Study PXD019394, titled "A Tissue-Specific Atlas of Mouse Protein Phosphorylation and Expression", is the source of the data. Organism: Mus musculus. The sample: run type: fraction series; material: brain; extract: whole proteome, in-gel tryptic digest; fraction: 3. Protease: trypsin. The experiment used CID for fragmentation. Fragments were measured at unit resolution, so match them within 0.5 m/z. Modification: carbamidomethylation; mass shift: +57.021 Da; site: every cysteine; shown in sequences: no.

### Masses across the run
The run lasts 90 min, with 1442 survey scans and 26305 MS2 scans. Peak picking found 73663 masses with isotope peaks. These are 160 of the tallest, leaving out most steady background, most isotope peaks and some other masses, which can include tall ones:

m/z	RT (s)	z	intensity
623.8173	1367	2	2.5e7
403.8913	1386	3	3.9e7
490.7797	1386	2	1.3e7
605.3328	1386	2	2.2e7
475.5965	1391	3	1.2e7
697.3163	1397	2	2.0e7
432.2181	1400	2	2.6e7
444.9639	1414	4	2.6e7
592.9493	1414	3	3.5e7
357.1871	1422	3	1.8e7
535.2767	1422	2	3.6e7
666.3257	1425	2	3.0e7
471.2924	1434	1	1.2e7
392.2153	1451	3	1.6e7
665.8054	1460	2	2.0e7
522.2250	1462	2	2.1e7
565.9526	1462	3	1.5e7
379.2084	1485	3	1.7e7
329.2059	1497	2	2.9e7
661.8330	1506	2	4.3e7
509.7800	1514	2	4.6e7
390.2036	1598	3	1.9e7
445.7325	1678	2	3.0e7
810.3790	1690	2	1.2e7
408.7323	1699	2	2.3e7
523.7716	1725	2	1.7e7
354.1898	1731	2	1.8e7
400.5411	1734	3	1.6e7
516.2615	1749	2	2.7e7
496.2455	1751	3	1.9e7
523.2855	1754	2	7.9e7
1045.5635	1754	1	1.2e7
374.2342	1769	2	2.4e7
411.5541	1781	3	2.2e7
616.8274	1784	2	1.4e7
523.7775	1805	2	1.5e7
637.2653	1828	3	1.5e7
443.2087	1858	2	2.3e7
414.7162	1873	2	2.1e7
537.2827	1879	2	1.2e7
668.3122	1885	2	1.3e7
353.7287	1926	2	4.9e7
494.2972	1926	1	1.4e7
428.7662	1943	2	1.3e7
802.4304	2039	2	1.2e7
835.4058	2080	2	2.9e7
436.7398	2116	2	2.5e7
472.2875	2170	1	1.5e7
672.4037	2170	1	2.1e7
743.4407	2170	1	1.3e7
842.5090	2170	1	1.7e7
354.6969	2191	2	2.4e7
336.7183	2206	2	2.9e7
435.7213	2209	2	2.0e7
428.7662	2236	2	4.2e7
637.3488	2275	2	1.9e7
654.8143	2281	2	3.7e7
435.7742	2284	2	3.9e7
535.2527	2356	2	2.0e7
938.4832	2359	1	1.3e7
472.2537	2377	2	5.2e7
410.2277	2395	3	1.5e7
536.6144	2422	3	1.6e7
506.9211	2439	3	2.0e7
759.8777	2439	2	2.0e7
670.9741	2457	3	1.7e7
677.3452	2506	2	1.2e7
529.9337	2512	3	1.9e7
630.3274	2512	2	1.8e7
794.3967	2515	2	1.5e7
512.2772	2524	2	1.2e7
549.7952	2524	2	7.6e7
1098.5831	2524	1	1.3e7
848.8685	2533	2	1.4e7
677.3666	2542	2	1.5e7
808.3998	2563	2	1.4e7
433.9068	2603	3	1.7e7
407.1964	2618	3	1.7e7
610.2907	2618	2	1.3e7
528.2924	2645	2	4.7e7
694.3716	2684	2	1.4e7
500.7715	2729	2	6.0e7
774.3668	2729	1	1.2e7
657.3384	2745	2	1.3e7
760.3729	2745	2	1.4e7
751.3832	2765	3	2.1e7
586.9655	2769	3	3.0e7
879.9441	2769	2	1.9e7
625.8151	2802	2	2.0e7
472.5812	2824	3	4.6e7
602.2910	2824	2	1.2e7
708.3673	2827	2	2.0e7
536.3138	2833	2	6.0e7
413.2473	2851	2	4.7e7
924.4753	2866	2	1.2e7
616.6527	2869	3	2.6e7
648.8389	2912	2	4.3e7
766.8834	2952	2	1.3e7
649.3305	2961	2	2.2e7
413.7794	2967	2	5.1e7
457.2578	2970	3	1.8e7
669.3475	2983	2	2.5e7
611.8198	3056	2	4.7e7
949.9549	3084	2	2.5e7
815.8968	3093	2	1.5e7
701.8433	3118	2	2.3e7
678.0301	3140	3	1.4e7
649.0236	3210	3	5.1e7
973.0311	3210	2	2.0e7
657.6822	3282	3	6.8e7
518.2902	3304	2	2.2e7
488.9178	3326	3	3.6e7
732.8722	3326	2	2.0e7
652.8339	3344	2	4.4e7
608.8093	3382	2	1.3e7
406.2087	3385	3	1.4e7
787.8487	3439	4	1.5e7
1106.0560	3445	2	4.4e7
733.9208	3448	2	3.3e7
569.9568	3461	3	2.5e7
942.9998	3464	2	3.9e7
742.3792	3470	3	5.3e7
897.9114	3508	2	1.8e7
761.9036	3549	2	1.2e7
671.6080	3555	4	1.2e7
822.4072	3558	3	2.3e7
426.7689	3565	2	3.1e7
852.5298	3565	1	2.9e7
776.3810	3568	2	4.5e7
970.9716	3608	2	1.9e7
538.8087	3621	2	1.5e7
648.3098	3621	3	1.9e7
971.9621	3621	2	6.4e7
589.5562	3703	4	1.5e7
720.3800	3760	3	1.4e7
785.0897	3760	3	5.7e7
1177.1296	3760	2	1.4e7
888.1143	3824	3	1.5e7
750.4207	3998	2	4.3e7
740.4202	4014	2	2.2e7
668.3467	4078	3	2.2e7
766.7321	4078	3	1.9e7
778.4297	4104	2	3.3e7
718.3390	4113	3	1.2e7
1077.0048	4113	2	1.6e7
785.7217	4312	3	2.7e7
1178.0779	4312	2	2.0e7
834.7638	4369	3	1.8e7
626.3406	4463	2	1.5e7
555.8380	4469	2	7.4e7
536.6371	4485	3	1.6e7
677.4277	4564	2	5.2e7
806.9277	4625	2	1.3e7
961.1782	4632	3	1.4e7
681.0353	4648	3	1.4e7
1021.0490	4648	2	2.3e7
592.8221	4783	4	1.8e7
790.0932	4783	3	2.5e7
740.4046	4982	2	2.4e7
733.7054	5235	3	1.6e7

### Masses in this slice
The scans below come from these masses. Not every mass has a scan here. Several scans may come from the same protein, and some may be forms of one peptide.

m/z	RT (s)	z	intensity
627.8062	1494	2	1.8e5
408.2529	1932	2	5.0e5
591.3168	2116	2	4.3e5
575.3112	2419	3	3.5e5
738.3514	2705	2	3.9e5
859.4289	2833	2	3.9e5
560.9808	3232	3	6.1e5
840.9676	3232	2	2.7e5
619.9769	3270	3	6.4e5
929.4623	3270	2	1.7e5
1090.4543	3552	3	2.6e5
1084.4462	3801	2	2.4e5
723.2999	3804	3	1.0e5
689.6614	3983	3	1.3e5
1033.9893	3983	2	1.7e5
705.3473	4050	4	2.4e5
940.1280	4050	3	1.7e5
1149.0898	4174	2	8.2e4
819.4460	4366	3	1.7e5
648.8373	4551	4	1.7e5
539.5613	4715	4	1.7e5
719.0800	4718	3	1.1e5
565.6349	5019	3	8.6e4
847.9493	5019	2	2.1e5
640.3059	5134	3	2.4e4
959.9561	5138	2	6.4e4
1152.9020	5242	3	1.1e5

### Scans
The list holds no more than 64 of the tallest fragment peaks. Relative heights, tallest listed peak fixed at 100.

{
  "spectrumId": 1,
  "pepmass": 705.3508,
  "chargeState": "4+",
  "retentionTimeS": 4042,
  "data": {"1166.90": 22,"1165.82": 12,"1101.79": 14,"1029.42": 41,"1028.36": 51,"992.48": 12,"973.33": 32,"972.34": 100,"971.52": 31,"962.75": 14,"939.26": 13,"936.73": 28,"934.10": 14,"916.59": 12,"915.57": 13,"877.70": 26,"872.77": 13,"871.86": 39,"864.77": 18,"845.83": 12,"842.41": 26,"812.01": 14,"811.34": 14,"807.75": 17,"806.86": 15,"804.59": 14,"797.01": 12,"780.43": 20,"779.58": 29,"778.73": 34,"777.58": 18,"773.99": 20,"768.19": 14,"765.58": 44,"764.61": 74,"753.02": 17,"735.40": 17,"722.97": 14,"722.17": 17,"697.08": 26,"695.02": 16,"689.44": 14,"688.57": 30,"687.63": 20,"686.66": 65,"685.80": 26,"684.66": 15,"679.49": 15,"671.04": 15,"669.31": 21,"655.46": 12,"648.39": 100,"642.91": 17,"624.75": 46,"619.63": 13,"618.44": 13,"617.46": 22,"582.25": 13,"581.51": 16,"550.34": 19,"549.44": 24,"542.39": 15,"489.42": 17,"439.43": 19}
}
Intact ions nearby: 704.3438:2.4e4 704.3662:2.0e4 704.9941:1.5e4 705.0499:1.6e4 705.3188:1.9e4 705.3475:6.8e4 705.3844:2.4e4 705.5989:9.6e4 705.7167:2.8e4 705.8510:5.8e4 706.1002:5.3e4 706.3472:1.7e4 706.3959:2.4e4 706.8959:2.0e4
Sequence: HYVGELYSHGADLLGEEAIFQVQDK (probable, 90%)
Protein: Rab3 GTPase-activating protein non-catalytic subunit (Rab3gap2, Q8BMG7)
Matched peaks:
* 439.43 = b4-H2O+ or y7++
* 489.42 = y4+
* 617.46 = y5+
* 624.75 = b17+++
* 648.39 = b18+++
* 722.17 = b13++
* 764.61 = y6+
* 765.58 = y6+ M+1
* 778.73 = b14++
* 871.86 = b16++
* 877.70 = y7+
* 971.52 = b18++
* 1028.36 = b19++
* 1101.79 = b20++
* 1165.82 = b21++

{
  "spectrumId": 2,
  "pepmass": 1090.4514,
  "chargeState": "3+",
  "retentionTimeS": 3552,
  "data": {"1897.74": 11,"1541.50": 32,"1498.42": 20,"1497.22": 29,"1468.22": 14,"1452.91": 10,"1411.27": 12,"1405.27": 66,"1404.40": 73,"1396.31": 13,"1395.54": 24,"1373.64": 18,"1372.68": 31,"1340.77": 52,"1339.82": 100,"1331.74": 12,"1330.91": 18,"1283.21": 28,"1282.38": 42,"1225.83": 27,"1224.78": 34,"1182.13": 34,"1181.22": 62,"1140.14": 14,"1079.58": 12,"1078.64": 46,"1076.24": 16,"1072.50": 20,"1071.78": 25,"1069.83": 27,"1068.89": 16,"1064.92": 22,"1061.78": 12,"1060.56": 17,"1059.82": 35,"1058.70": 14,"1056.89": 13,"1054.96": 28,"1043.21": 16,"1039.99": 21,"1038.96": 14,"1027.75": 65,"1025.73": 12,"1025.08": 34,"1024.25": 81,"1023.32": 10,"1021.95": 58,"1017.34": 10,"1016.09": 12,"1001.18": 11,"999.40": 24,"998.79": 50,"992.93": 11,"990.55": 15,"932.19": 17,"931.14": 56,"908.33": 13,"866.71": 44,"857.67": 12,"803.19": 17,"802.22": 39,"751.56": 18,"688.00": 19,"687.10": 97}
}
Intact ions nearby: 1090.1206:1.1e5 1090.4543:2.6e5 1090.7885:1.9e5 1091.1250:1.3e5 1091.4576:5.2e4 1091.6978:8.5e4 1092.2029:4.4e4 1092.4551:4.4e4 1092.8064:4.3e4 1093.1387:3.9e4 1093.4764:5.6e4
Sequence: TSSWEDDSWGAWEETEPREPEEEGN[+0.9840]TSK (favoured, 70%); TSSWEDDSWGAWEETEPREPEEEGNTSK picked at isotope +1 (outside chance, 10%)
Protein: Rab3 GTPase-activating protein non-catalytic subunit (Rab3gap2, Q8BMG7)
Matched peaks, assuming the first:
* 802.22 = y14++
* 866.71 = y15++
* 908.33 = b8+
* 998.79 = y25+++
* 1024.25 = y17++
* 1027.75 = y26+++
* 1056.89 = y27+++
* 1059.82 = y18++
* 1140.14 = b19++
* 1181.22 = y20++
* 1224.78 = y21++
* 1282.38 = y22++
* 1339.82 = y23++
* 1404.40 = y24++
* 1468.22 = b25++
* 1541.50 = y26++

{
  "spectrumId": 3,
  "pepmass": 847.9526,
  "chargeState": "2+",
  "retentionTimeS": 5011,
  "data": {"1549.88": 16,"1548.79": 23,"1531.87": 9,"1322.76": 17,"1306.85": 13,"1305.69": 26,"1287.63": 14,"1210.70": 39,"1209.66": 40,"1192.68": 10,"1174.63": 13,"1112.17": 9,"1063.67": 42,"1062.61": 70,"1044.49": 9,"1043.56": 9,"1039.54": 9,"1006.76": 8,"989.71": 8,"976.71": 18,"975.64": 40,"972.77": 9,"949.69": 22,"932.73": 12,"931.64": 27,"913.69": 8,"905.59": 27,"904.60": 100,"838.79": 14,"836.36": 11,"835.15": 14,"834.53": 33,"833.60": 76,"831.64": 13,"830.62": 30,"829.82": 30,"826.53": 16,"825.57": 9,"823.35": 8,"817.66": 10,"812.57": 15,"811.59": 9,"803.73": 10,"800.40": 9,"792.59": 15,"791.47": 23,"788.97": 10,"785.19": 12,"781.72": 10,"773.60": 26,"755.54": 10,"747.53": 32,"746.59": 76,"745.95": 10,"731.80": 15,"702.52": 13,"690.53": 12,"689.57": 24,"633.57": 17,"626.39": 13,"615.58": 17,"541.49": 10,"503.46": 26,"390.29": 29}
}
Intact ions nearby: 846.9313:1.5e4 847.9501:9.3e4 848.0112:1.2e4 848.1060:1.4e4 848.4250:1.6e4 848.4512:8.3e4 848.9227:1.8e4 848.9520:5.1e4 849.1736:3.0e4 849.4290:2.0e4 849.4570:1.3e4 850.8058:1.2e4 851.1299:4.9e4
Sequence: LTSALFSAASGWLGWK (secure, 99%)
Protein: Rab3 GTPase-activating protein non-catalytic subunit (Rab3gap2, Q8BMG7)
Matched peaks:
* 390.29 = y3+
* 503.46 = y4+
* 615.58 = b6-H2O+
* 633.57 = b6+
* 689.57 = y5+
* 690.53 = y5+ M+1
* 702.52 = b7-H2O+
* 746.59 = y6+
* 747.53 = y6+ M+1
* 773.60 = b8-H2O+
* 791.47 = b8+
* 833.60 = y7+
* 834.53 = y7+ M+1
* 904.60 = y8+
* 905.59 = y8+ M+1
* 931.64 = b10-H2O+
* 932.73 = b10-H2O+ M+1
* 949.69 = b10+
* 975.64 = y9+
* 976.71 = y9+ M+1
* 1006.76 = b11+
* 1062.61 = y10+
* 1063.67 = y10+ M+1
* 1174.63 = b12-H2O+
* 1192.68 = b12+
* 1209.66 = y11+
* 1305.69 = b13+
* 1306.85 = b13+ M+1
* 1322.76 = y12+
* 1548.79 = b15+
* 1549.88 = b15+ M+1

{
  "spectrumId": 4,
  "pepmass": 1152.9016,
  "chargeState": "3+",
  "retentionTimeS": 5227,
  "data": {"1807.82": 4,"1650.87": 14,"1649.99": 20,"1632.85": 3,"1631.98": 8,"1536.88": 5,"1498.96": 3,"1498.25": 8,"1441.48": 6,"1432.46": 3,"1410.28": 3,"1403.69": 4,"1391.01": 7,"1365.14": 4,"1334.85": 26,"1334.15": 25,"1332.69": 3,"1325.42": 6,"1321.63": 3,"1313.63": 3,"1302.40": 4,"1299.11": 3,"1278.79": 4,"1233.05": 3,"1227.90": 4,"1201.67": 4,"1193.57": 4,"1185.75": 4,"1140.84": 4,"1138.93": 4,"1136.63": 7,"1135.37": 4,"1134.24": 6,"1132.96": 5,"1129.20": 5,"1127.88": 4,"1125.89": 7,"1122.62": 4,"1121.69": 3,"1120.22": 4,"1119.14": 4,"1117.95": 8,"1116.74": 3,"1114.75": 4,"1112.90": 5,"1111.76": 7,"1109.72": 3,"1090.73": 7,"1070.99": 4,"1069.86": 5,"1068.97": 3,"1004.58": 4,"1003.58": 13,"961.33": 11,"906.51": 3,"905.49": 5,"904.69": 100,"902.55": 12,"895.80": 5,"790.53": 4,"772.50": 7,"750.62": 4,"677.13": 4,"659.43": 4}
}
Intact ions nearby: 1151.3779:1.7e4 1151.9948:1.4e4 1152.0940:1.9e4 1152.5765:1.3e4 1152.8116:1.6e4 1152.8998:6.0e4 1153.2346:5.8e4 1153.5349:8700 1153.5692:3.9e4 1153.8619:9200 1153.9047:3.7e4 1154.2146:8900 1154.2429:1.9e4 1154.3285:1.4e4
Sequence: DYALLTLPAEFSSQLPPDGGAFYTPETIDTAR (probable, 90%)
Protein: HEAT repeat-containing protein 5B (Heatr5b, Q8C547)
Matched peaks:
* 772.50 = b7-H2O+
* 790.53 = b7+
* 902.55 = y8+
* 904.69 = y17++
* 961.33 = y18++
* 1003.58 = y9+
* 1004.58 = y9+ M+1
* 1185.75 = y22++
* 1313.63 = y11+
* 1321.63 = b12+
* 1334.15 = y25++
* 1536.88 = b14+
* 1631.98 = b15-H2O+
* 1649.99 = b15+
* 1650.87 = b15+ M+1
* 1807.82 = y17+

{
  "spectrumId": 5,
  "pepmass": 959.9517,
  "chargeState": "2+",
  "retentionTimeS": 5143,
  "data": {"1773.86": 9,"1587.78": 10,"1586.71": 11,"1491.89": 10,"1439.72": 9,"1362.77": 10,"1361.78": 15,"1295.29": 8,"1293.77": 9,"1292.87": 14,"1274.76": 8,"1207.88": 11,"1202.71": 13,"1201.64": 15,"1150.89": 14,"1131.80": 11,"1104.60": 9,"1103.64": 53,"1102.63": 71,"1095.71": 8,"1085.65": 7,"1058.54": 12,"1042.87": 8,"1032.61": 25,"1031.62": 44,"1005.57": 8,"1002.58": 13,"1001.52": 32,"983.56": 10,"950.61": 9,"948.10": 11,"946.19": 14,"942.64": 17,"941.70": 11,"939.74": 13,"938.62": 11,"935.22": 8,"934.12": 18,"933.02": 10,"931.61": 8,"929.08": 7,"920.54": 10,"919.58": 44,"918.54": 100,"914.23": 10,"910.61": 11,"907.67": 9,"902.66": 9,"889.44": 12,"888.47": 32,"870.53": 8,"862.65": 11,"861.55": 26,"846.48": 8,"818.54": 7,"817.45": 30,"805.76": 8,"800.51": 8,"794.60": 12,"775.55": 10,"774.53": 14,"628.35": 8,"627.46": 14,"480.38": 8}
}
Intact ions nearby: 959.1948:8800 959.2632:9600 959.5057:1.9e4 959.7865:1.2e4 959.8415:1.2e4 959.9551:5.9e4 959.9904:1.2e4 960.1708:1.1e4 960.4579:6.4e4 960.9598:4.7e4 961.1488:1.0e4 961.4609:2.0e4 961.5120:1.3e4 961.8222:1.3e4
Sequence: IGEEECVALGSFFFWK (secure, 99%)
Protein: Rab3 GTPase-activating protein non-catalytic subunit (Rab3gap2, Q8BMG7)
Matched peaks:
* 480.38 = y3+
* 627.46 = y4+
* 774.53 = y5+
* 800.51 = b7-NH3+
* 817.45 = b7+
* 818.54 = b7+ M+1
* 861.55 = y6+
* 862.65 = y6+ M+1
* 870.53 = b8-H2O+
* 888.47 = b8+
* 889.44 = b8+ M+1
* 918.54 = y7+
* 919.58 = y7+ M+1
* 983.56 = b9-H2O+
* 1001.52 = b9+
* 1002.58 = b9+ M+1
* 1031.62 = y8+
* 1032.61 = y8+ M+1
* 1058.54 = b10+
* 1085.65 = y9-NH3+
* 1102.63 = y9+
* 1103.64 = y9+ M+1
* 1201.64 = y10+
* 1202.71 = y10+ M+1
* 1274.76 = b12-H2O+
* 1361.78 = y11+
* 1362.77 = y11+ M+1
* 1439.72 = b13+
* 1586.71 = b14+
* 1587.78 = b14+ M+1

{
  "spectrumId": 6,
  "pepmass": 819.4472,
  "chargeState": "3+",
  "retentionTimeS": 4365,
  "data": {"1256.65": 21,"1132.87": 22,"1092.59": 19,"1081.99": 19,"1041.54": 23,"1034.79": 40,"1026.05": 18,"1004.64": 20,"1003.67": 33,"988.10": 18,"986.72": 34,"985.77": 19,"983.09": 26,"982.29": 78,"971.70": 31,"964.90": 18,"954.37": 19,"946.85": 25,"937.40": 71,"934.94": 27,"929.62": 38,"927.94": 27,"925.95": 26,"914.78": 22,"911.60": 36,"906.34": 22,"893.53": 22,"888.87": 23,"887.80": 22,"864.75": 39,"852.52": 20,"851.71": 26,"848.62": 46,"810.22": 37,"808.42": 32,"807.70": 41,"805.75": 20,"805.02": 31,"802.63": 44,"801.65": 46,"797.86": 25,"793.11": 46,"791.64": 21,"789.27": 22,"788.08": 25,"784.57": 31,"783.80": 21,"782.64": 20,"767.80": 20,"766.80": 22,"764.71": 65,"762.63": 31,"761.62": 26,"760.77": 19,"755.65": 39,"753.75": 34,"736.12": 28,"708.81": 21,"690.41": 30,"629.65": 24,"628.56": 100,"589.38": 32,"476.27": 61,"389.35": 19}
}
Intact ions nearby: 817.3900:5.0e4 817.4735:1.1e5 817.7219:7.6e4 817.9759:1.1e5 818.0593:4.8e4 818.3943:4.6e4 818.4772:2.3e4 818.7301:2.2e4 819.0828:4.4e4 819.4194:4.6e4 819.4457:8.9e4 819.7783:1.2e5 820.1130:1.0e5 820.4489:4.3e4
Sequence: CLGAIITTVGPELQGNAATISTIR (secure, 99%)
Protein: HEAT repeat-containing protein 5B (Heatr5b, Q8C547)
Matched peaks:
* 389.35 = y3+
* 476.27 = y4+
* 589.38 = y5+
* 628.56 = b6+
* 629.65 = b6+ M+1
* 690.41 = y6+
* 736.12 = y14++
* 761.62 = y7+
* 764.71 = y15++
* 848.62 = b17++
* 864.75 = y17++
* 911.60 = b9-H2O+
* 929.62 = b9+
* 934.94 = b19++
* 946.85 = y9+
* 971.70 = y19++
* 982.29 = b20-H2O++
* 986.72 = b10+
* 1003.67 = y10+
* 1004.64 = y10+ M+1
* 1034.79 = b21++
* 1092.59 = y22++
* 1132.87 = b23-H2O++

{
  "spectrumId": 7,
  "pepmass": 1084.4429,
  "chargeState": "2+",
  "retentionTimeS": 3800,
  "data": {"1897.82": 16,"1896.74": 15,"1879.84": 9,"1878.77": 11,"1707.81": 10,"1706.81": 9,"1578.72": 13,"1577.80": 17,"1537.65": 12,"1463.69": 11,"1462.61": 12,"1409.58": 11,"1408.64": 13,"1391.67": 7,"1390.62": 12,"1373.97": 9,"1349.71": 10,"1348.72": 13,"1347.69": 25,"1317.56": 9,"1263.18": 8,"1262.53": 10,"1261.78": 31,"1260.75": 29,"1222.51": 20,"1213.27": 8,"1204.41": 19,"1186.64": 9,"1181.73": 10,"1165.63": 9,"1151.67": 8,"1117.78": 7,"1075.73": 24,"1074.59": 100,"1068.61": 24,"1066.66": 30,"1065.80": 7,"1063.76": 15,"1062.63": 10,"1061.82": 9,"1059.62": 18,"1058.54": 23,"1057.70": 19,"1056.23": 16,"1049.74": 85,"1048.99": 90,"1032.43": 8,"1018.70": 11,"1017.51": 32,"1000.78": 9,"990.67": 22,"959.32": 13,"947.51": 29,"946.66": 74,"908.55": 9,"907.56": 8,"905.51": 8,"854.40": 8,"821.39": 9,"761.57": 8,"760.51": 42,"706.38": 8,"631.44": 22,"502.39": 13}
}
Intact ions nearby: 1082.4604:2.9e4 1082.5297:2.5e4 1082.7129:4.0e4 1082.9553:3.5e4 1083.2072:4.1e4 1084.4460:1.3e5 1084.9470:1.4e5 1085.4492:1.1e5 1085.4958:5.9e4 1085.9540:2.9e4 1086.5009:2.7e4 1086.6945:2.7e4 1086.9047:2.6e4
Sequence: TSSWEDDSWGAWEETEPR (secure, 99%)
Protein: Rab3 GTPase-activating protein non-catalytic subunit (Rab3gap2, Q8BMG7)
Matched peaks:
* 502.39 = y4+
* 631.44 = y5+
* 706.38 = b6+
* 760.51 = y6+
* 761.57 = y6+ M+1
* 821.39 = b7+
* 908.55 = b8+
* 946.66 = y7+
* 947.51 = y7+ M+1
* 990.67 = y16++
* 1017.51 = y8+
* 1018.70 = y8+ M+1
* 1074.59 = y9+
* 1151.67 = b10+
* 1222.51 = b11+
* 1260.75 = y10+
* 1347.69 = y11+
* 1348.72 = y11+ M+1
* 1390.62 = b12-H2O+
* 1391.67 = b12-H2O+ M+1
* 1408.64 = b12+
* 1409.58 = b12+ M+1
* 1462.61 = y12+
* 1463.69 = y12+ M+1
* 1537.65 = b13+
* 1577.80 = y13+
* 1578.72 = y13+ M+1
* 1706.81 = y14+
* 1707.81 = y14+ M+1
* 1878.77 = b16-H2O+
* 1879.84 = b16-H2O+ M+1
* 1896.74 = b16+
* 1897.82 = b16+ M+1

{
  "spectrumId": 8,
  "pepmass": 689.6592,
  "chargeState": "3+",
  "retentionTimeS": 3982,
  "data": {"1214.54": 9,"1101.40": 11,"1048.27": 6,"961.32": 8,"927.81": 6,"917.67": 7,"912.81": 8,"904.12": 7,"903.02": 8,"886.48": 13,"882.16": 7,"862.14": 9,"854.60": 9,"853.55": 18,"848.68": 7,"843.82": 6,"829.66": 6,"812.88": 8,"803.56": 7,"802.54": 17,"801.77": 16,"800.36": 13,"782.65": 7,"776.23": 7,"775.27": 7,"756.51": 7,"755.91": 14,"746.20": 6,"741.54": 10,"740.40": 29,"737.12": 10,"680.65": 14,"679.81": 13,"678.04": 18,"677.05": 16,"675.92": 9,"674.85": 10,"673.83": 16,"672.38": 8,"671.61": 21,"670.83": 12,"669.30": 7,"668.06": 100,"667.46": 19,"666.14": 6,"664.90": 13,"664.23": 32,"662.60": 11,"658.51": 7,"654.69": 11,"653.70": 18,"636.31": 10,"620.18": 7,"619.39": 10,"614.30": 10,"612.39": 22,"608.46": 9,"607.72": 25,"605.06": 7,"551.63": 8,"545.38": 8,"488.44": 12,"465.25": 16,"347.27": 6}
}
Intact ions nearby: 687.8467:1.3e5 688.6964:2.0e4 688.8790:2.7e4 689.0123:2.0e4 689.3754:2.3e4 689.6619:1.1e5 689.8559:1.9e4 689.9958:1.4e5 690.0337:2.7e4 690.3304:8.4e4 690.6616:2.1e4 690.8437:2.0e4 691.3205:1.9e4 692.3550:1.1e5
Sequence: NQELESVDEGLLQFCASK (secure, 99%)
Protein: Rab3 GTPase-activating protein non-catalytic subunit (Rab3gap2, Q8BMG7)
Matched peaks:
* 465.25 = y4+
* 551.63 = b10++
* 607.72 = b11++
* 612.39 = y5+
* 614.30 = b5+
* 664.23 = b12++
* 740.40 = y6+
* 741.54 = y6+ M+1
* 800.36 = b7+
* 848.68 = y15++
* 853.55 = y7+
* 854.60 = y7+ M+1
* 882.16 = b15++
* 917.67 = b16++
* 961.32 = b17++
* 1101.40 = b10+
* 1214.54 = b11+

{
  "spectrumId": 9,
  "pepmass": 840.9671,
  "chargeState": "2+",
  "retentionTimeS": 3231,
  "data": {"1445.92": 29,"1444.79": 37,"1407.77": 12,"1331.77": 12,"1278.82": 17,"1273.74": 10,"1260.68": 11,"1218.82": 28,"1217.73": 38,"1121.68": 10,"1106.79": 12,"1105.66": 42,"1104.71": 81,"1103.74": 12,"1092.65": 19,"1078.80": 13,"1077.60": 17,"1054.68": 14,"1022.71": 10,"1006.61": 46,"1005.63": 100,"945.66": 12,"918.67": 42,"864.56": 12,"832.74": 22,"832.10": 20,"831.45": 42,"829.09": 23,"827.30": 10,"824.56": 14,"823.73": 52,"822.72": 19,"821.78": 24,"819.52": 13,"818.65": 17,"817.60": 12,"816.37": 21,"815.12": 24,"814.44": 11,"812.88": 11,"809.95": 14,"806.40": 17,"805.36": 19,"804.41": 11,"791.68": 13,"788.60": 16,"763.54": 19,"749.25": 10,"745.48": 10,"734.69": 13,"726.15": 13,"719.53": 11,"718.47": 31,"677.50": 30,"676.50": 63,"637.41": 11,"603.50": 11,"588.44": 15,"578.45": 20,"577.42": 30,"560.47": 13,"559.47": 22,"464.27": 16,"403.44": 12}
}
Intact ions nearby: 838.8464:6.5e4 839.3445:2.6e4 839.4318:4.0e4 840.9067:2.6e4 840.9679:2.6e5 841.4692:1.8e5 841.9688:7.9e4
Sequence: VHNLLVSSLDTVQAGK (secure, 99%)
Protein: HEAT repeat-containing protein 5B (Heatr5b, Q8C547)
Matched peaks:
* 403.44 = y4+
* 464.27 = b4+
* 559.47 = b5-H2O+
* 577.42 = b5+
* 603.50 = y6+
* 676.50 = b6+
* 677.50 = b6+ M+1
* 718.47 = y7+
* 719.53 = y7+ M+1
* 745.48 = b7-H2O+
* 763.54 = b7+
* 791.68 = y15++
* 831.45 = y8+
* 832.10 = p-H2O++
* 918.67 = y9+
* 945.66 = b9-H2O+
* 1005.63 = y10+
* 1006.61 = y10+ M+1
* 1104.71 = y11+
* 1105.66 = y11+ M+1
* 1217.73 = y12+
* 1218.82 = y12+ M+1
* 1260.68 = b12-H2O+
* 1278.82 = b12+
* 1444.79 = y14+
* 1445.92 = y14+ M+1

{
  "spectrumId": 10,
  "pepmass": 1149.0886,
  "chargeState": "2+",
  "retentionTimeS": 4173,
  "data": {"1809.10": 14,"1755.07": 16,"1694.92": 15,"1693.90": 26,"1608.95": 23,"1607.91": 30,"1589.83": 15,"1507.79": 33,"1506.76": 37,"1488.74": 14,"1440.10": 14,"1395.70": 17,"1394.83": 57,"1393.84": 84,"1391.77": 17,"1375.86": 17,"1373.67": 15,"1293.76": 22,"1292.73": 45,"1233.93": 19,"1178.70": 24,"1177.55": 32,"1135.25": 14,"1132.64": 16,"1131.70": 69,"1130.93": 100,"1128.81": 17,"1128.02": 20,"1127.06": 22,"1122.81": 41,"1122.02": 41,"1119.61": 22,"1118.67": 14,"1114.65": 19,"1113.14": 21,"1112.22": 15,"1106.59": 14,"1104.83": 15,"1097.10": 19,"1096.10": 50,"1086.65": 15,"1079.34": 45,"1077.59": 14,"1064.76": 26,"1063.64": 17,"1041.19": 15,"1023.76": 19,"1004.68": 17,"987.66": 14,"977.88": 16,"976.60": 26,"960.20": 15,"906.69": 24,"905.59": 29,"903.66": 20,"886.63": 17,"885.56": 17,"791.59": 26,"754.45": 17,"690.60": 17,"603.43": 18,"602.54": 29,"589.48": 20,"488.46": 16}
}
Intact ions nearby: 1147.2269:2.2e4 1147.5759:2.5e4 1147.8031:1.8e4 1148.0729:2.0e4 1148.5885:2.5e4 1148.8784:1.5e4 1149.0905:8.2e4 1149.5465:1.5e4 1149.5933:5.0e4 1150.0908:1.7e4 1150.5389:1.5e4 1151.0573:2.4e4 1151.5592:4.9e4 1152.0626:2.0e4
Sequence: ELVAEFTLTDNSANTTTSLLR picked at isotope +1 (secure, 99%)
Protein: HEAT repeat-containing protein 5B (Heatr5b, Q8C547)
Matched peaks:
* 488.46 = y4+
* 589.48 = y5+
* 690.60 = y6+
* 791.59 = y7+
* 885.56 = b8-H2O+
* 903.66 = b8+
* 905.59 = y8+
* 976.60 = y9+
* 1004.68 = b9+
* 1063.64 = y10+
* 1119.61 = b10+
* 1177.55 = y11+
* 1178.70 = y11+ M+1
* 1292.73 = y12+
* 1293.76 = y12+ M+1
* 1373.67 = b13-H2O+
* 1391.77 = b13+
* 1393.84 = y13+
* 1394.83 = y13+ M+1
* 1488.74 = b14-NH3+
* 1506.76 = y14+
* 1507.79 = y14+ M+1
* 1589.83 = b15-NH3+
* 1607.91 = y15+
* 1608.95 = y15+ M+1
* 1755.07 = y16+

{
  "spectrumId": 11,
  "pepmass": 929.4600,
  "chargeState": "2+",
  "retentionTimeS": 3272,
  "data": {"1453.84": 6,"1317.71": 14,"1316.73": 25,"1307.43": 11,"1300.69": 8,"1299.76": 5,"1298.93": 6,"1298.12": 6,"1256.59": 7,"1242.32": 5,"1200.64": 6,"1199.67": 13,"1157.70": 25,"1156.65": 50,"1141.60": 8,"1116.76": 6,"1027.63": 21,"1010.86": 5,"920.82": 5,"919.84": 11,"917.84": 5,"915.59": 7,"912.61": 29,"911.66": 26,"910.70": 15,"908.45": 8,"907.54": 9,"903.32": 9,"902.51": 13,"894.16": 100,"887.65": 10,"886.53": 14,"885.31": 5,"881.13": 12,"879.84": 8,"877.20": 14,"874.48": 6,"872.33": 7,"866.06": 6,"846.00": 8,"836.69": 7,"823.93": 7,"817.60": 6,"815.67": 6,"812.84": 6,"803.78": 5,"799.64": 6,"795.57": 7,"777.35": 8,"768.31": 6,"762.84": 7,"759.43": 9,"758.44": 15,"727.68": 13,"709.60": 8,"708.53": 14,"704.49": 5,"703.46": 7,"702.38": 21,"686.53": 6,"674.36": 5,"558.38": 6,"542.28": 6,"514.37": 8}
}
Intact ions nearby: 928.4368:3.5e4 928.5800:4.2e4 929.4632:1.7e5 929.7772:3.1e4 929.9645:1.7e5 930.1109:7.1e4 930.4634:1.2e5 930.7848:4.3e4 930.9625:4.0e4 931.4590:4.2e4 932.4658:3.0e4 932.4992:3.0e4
Sequence: SFVAHCPELLTEDAIR (secure, 99%)
Protein: HEAT repeat-containing protein 5B (Heatr5b, Q8C547)
Matched peaks:
* 514.37 = a5+
* 542.28 = b5+
* 674.36 = a6+
* 686.53 = y6-H2O+
* 702.38 = b6+
* 703.46 = b6+ M+1
* 727.68 = y12++
* 817.60 = y7+
* 877.20 = y15-H2O++
* 912.61 = y8-H2O+
* 1156.65 = y10+
* 1157.70 = y10+ M+1
* 1316.73 = y11+
* 1317.71 = y11+ M+1
* 1453.84 = y12+

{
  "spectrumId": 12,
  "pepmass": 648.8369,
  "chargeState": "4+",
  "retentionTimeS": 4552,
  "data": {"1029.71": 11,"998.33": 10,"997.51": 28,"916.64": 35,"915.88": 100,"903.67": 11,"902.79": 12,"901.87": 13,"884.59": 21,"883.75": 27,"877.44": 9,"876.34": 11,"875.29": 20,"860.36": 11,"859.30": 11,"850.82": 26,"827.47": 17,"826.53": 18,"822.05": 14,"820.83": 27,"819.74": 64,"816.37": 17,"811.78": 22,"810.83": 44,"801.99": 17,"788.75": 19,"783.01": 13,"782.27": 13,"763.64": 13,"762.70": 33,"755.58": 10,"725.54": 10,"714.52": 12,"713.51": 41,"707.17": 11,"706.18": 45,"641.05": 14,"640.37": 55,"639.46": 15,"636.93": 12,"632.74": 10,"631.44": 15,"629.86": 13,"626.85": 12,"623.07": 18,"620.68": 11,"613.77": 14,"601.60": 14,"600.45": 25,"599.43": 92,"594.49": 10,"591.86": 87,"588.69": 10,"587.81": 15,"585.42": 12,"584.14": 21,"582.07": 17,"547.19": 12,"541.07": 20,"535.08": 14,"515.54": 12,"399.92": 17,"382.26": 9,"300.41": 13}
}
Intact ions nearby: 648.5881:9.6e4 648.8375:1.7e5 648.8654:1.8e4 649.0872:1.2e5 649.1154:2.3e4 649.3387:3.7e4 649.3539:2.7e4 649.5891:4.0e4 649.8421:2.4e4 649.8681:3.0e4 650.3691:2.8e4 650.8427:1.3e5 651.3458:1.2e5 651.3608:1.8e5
Sequence: DLHEFALQN[+0.9840]LMHIGPLYPHAFK (favoured, 65%); DLHEFALQ[+0.9840]NLMHIGPLYPHAFK (outside chance, 20%); DLHEFALQNLMHIGPLYPHAFK picked at isotope +1 (outside chance, 10%)
Protein: HEAT repeat-containing protein 5B (Heatr5b, Q8C547)
Matched peaks, assuming the first:
* 515.54 = y9++
* 591.86 = b10++
* 599.43 = y5+
* 600.45 = y5+ M+1
* 640.37 = y11++
* 706.18 = y12++
* 713.51 = b6+
* 714.52 = b6+ M+1
* 762.70 = y13++ or y6+
* 810.83 = b14++
* 819.74 = y14++
* 826.53 = b7+
* 915.88 = b16++
* 997.51 = b17++
* 1029.71 = y9+

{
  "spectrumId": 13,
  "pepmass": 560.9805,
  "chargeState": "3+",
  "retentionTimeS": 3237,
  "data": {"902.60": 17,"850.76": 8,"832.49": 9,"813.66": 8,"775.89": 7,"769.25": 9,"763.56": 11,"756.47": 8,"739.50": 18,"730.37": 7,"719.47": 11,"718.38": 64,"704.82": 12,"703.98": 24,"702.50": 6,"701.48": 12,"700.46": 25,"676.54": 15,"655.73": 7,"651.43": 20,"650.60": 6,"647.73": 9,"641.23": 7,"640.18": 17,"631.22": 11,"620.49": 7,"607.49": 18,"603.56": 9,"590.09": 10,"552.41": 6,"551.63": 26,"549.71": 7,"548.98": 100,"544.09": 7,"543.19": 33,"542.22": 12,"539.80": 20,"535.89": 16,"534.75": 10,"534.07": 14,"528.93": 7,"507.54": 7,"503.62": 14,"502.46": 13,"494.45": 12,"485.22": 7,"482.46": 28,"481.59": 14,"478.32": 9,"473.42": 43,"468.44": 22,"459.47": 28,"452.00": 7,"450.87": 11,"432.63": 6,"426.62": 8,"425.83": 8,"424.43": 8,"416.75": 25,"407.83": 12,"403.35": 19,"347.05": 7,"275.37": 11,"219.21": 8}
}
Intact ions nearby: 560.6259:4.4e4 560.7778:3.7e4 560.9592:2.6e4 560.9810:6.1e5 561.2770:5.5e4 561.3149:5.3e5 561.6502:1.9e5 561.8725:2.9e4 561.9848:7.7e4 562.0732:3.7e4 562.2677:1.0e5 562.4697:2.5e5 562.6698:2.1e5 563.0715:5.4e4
The same neutral mass as scan 9, at another charge and at about the same time. The peaks in common include that scan's b6+, b7+, y4+, y6+ and y7+.
Sequence: VHNLLVSSLDTVQAGK (secure, 99%)
Protein: HEAT repeat-containing protein 5B (Heatr5b, Q8C547)
Matched peaks:
* 219.21 = b2-H2O+
* 275.37 = y3+
* 403.35 = y4+
* 425.83 = b8++
* 473.42 = b9-H2O++
* 482.46 = b9++
* 502.46 = y5+
* 503.62 = y10++
* 539.80 = b10++
* 603.56 = y6+
* 640.18 = b12++
* 676.54 = b6+
* 700.46 = y7-H2O+
* 701.48 = y7-H2O+ M+1
* 703.98 = b13++
* 718.38 = y7+
* 719.47 = y7+ M+1
* 739.50 = b14++
* 763.56 = b7+
* 850.76 = b8+

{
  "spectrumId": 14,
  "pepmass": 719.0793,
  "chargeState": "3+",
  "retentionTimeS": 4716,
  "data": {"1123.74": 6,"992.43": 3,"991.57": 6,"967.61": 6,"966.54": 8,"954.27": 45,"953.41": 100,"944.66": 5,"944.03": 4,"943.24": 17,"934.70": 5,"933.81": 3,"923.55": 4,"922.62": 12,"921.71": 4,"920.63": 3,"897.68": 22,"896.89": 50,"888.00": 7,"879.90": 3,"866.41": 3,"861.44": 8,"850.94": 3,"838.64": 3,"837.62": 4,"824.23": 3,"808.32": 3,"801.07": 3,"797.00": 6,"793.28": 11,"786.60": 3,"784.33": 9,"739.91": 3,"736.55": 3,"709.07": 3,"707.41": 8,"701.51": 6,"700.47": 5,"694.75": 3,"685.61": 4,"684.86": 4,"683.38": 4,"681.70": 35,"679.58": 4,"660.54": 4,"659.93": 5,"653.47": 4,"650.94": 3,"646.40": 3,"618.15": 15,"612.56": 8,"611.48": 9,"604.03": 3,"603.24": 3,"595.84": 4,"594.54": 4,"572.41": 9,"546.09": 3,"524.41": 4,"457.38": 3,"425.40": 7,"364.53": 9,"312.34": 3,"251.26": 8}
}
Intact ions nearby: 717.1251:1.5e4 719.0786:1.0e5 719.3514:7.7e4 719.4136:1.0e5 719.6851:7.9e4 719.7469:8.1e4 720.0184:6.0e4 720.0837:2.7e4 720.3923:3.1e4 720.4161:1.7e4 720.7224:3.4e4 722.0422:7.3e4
Sequence: IHIAEDQLIGVELLSVLHR (secure, 99%)
Protein: HEAT repeat-containing protein 5B (Heatr5b, Q8C547)
Matched peaks:
* 251.26 = b2+
* 312.34 = y2+
* 425.40 = y3+
* 524.41 = y4+
* 546.09 = b10++
* 611.48 = y5+
* 659.93 = b12++
* 679.58 = b6+
* 681.70 = y18+++
* 707.41 = b13-H2O++ or y6-NH3+
* 837.62 = y7+
* 838.64 = y7+ M+1
* 896.89 = y16++
* 920.63 = b8+
* 922.62 = b17++
* 953.41 = y17++

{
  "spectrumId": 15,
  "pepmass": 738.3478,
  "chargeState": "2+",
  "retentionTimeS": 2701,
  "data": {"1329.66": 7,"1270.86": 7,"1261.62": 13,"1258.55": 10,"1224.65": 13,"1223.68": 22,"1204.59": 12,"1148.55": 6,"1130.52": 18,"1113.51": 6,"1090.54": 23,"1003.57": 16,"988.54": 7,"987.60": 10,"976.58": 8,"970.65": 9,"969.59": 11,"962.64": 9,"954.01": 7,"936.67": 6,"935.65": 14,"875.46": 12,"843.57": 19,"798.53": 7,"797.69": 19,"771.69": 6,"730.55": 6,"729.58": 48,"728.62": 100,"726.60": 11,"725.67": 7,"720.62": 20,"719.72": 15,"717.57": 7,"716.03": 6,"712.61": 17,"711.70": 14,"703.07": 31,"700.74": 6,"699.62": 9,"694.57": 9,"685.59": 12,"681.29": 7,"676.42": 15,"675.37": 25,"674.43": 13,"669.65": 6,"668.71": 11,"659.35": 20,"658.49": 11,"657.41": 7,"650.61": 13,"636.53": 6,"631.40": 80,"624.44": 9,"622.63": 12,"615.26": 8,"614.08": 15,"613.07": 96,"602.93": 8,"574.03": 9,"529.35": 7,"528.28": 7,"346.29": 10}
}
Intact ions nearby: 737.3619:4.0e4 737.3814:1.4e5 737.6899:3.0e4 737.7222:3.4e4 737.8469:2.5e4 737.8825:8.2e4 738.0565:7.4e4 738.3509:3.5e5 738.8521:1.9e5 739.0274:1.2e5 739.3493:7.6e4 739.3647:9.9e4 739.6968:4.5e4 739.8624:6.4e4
Sequence: SALNSCDPWVQAK (secure, 99%)
Protein: HEAT repeat-containing protein 5B (Heatr5b, Q8C547)
Matched peaks:
* 346.29 = y3+
* 602.93 = y10++
* 631.40 = y5+
* 659.35 = y11++
* 843.57 = y7+
* 1003.57 = y8+
* 1090.54 = y9+
* 1113.51 = b10-NH3+
* 1130.52 = b10+
* 1204.59 = y10+
* 1258.55 = b11+
* 1329.66 = b12+

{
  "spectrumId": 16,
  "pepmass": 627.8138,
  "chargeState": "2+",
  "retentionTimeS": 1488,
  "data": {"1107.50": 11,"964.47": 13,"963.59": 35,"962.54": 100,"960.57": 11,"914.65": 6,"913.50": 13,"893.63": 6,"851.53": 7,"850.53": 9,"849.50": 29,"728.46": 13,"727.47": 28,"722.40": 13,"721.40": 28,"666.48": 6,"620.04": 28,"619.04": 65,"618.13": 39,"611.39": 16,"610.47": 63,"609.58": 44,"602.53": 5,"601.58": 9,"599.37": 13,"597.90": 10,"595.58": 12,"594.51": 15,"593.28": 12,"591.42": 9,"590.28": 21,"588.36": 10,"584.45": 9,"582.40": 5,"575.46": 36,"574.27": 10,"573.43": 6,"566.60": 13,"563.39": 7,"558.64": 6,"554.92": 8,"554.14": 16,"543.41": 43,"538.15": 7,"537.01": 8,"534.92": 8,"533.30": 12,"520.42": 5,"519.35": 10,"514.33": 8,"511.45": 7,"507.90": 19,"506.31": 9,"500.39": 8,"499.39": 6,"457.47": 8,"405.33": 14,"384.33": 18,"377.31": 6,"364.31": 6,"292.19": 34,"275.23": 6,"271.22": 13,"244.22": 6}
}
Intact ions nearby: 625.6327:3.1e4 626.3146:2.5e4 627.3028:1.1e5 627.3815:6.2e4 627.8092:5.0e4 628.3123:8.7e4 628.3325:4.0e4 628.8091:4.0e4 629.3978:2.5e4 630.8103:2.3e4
Sequence: unassigned

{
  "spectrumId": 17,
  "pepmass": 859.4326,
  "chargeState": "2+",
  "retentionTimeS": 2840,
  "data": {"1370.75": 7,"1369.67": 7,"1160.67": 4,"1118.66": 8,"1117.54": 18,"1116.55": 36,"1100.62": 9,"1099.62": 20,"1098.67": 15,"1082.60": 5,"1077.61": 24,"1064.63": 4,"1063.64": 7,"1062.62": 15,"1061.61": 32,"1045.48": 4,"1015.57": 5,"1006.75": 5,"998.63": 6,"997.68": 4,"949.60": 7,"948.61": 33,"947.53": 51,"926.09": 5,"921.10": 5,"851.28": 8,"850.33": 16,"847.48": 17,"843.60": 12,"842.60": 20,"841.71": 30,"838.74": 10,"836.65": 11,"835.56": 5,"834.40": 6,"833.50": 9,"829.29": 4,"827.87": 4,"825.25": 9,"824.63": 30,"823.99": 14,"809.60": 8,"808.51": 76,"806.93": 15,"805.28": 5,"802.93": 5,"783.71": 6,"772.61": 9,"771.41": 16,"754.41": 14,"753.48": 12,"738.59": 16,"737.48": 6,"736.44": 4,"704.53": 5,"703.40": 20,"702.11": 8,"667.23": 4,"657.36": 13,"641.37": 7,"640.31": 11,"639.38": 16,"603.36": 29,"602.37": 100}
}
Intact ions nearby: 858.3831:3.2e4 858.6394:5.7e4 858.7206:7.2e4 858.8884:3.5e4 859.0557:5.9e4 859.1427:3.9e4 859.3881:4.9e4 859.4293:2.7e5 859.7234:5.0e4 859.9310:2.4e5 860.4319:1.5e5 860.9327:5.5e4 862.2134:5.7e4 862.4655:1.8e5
Sequence: EISGGNVNPFTPGVSSR (secure, 99%)
Protein: HEAT repeat-containing protein 5B (Heatr5b, Q8C547)
Matched peaks:
* 602.37 = y6+
* 603.36 = y6+ M+1
* 639.38 = b7-H2O+
* 657.36 = b7+
* 703.40 = y7+
* 704.53 = y7+ M+1
* 738.59 = y15++
* 753.48 = b8-H2O+
* 754.41 = b8-NH3+
* 771.41 = b8+
* 772.61 = b8+ M+1
* 947.53 = y9+
* 948.61 = y9+ M+1
* 998.63 = b10-NH3+
* 1015.57 = b10+
* 1061.61 = y10+
* 1062.62 = y10+ M+1
* 1099.62 = b11-NH3+
* 1100.62 = b11-NH3+ M+1
* 1116.55 = b11+
* 1117.54 = b11+ M+1
* 1160.67 = y11+
* 1369.67 = b14+

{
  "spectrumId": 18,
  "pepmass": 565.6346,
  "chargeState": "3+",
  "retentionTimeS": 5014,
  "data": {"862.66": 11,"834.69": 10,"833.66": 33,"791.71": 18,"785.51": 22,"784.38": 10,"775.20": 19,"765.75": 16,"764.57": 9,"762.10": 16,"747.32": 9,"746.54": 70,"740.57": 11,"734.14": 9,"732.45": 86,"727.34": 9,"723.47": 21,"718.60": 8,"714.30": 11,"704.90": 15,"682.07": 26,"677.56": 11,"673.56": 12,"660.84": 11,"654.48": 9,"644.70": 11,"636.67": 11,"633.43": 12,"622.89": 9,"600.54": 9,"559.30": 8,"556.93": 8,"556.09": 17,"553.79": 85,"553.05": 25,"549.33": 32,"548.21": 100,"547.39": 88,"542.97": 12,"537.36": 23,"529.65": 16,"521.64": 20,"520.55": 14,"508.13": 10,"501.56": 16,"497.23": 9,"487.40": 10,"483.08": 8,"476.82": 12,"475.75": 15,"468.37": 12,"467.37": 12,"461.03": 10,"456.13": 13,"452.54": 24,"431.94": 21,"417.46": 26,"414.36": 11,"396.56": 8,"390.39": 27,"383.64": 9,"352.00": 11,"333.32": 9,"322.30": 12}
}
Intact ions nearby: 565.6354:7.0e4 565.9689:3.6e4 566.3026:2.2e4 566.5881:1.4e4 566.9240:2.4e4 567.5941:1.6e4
The same neutral mass as scan 3, in a different charge state and at about the same time. Shared peaks include that scan's b6+, y3+, y6+ and y7+.
Sequence: LTSALFSAASGWLGWK (probable, 90%)
Protein: Rab3 GTPase-activating protein non-catalytic subunit (Rab3gap2, Q8BMG7)
Matched peaks:
* 333.32 = y2+
* 390.39 = y3+
* 396.56 = b8++
* 431.94 = b9++
* 633.43 = b6+
* 682.07 = b14++
* 746.54 = y6+
* 775.20 = b15++
* 791.71 = y15++ or b8+
* 833.66 = y7+
* 834.69 = y7+ M+1
* 862.66 = b9+

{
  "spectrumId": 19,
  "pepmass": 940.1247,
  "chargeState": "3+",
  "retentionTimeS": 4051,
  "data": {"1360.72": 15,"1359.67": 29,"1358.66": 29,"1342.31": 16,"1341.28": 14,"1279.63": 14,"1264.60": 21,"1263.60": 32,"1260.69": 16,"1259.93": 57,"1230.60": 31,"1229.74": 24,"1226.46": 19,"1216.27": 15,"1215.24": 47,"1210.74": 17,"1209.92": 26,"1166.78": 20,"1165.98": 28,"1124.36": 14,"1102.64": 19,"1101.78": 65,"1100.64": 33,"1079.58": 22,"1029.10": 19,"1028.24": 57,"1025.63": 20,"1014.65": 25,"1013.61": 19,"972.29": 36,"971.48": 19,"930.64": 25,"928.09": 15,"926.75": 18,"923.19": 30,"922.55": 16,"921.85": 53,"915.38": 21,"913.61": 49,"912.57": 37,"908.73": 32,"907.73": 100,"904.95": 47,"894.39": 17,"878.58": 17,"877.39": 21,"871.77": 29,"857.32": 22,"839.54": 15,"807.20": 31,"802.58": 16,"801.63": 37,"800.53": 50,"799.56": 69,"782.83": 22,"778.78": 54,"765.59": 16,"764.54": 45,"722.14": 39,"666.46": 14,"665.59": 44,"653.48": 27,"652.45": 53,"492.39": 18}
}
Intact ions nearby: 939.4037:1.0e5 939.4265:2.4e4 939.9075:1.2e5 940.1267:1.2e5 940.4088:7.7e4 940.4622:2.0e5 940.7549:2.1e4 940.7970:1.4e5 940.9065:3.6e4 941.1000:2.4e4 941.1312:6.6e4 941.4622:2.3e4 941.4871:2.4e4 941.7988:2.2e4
The same neutral mass as scan 1, in a different charge state and at about the same time. Recurring here: that scan's b14++, b16++, b18++, b19++, b20++, b21++, y6+ and y7+.
Sequence: HYVGELYSHGADLLGEEAIFQVQDK (secure, 99%)
Protein: Rab3 GTPase-activating protein non-catalytic subunit (Rab3gap2, Q8BMG7)
Matched peaks:
* 665.59 = b12++
* 722.14 = b13++
* 764.54 = y6+
* 765.59 = y6+ M+1
* 778.78 = b14++
* 807.20 = b15++ or y22+++
* 871.77 = b16++
* 877.39 = y7+
* 971.48 = b18++
* 1028.24 = b19++
* 1101.78 = b20++
* 1165.98 = b21++
* 1215.24 = b22++
* 1259.93 = y23++
* 1263.60 = y11+
* 1264.60 = y11+ M+1
* 1341.28 = y24++

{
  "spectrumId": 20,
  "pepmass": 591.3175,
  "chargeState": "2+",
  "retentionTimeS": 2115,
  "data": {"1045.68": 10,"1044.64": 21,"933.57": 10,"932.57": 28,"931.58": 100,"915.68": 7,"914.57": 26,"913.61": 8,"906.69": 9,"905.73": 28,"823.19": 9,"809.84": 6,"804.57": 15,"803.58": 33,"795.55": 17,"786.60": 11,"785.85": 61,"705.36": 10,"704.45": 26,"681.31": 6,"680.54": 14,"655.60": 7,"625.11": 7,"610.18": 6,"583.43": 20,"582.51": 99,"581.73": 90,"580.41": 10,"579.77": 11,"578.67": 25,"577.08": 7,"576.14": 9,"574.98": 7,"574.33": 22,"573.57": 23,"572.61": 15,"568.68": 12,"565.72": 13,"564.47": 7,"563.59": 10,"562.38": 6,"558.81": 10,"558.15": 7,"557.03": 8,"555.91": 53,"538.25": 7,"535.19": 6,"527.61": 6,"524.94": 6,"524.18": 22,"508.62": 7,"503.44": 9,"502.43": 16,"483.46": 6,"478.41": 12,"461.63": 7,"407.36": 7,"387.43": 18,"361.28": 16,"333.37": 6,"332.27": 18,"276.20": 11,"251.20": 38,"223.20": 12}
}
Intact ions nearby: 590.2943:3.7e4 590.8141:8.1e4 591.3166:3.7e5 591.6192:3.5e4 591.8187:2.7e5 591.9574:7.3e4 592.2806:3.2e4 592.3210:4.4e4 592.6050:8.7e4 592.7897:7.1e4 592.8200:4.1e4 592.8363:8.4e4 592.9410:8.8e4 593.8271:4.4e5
Sequence: HLQVSDDVIR (secure, 99%)
Protein: Rab3 GTPase-activating protein non-catalytic subunit (Rab3gap2, Q8BMG7)
Matched peaks:
* 223.20 = a2+
* 251.20 = b2+
* 361.28 = b3-H2O+
* 387.43 = y3+
* 478.41 = b4+
* 502.43 = y4+
* 582.51 = p-H2O++
* 680.54 = b6+
* 704.45 = y6+
* 705.36 = y6+ M+1
* 795.55 = b7+
* 803.58 = y7+
* 804.57 = y7+ M+1
* 913.61 = y8-H2O+
* 914.57 = y8-NH3+
* 915.68 = y8-NH3+ M+1
* 931.58 = y8+
* 932.57 = y8+ M+1
* 1044.64 = y9+
* 1045.68 = y9+ M+1

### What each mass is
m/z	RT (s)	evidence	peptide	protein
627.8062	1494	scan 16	unassigned	-
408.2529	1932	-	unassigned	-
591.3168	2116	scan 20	HLQVSDDVIR	Rab3gap2
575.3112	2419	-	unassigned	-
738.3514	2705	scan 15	SALNSCDPWVQAK	Heatr5b
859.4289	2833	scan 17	EISGGNVNPFTPGVSSR	Heatr5b
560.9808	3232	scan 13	VHNLLVSSLDTVQAGK	Heatr5b
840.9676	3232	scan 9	VHNLLVSSLDTVQAGK	Heatr5b
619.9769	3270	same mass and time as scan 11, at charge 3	SFVAHCPELLTEDAIR	Heatr5b
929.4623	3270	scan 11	SFVAHCPELLTEDAIR	Heatr5b
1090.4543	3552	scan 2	TSSWEDDSWGAWEETEPREPEEEGN[+0.9840]TSK (modification uncertain)	Rab3gap2
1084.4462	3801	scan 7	TSSWEDDSWGAWEETEPR	Rab3gap2
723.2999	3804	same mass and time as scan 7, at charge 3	TSSWEDDSWGAWEETEPR	Rab3gap2
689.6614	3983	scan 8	NQELESVDEGLLQFCASK	Rab3gap2
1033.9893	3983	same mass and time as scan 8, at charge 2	NQELESVDEGLLQFCASK	Rab3gap2
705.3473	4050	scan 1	HYVGELYSHGADLLGEEAIFQVQDK	Rab3gap2
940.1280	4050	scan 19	HYVGELYSHGADLLGEEAIFQVQDK	Rab3gap2
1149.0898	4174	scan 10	ELVAEFTLTDNSANTTTSLLR picked at isotope +1	Heatr5b
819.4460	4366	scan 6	CLGAIITTVGPELQGNAATISTIR	Heatr5b
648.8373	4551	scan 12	DLHEFALQN[+0.9840]LMHIGPLYPHAFK (modification uncertain)	Heatr5b
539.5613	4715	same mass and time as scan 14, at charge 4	IHIAEDQLIGVELLSVLHR	Heatr5b
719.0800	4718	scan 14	IHIAEDQLIGVELLSVLHR	Heatr5b
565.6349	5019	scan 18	LTSALFSAASGWLGWK	Rab3gap2
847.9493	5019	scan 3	LTSALFSAASGWLGWK	Rab3gap2
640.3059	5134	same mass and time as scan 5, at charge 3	IGEEECVALGSFFFWK	Rab3gap2
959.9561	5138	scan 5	IGEEECVALGSFFFWK	Rab3gap2
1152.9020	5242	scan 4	DYALLTLPAEFSSQLPPDGGAFYTPETIDTAR	Heatr5b

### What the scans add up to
- Scans 1, 2, 3, 5, 7, 8, 18, 19 and 20: 7 peptides of Rab3 GTPase-activating protein non-catalytic subunit (Rab3gap2, Q8BMG7). These scans cover residues 40-67, 336-351, 620-637, 727-742, 1237-1246 and 1248-1272 of its 1366 residues.
- Scans 4, 6, 9, 10, 11, 12, 13, 14, 15 and 17: 9 peptides of HEAT repeat-containing protein 5B (Heatr5b, Q8C547). These scans cover residues 620-635, 695-715, 1002-1025, 1116-1132, 1388-1403, 1490-1521, 1629-1647, 1890-1902 and 2000-2021 of its 2070 residues.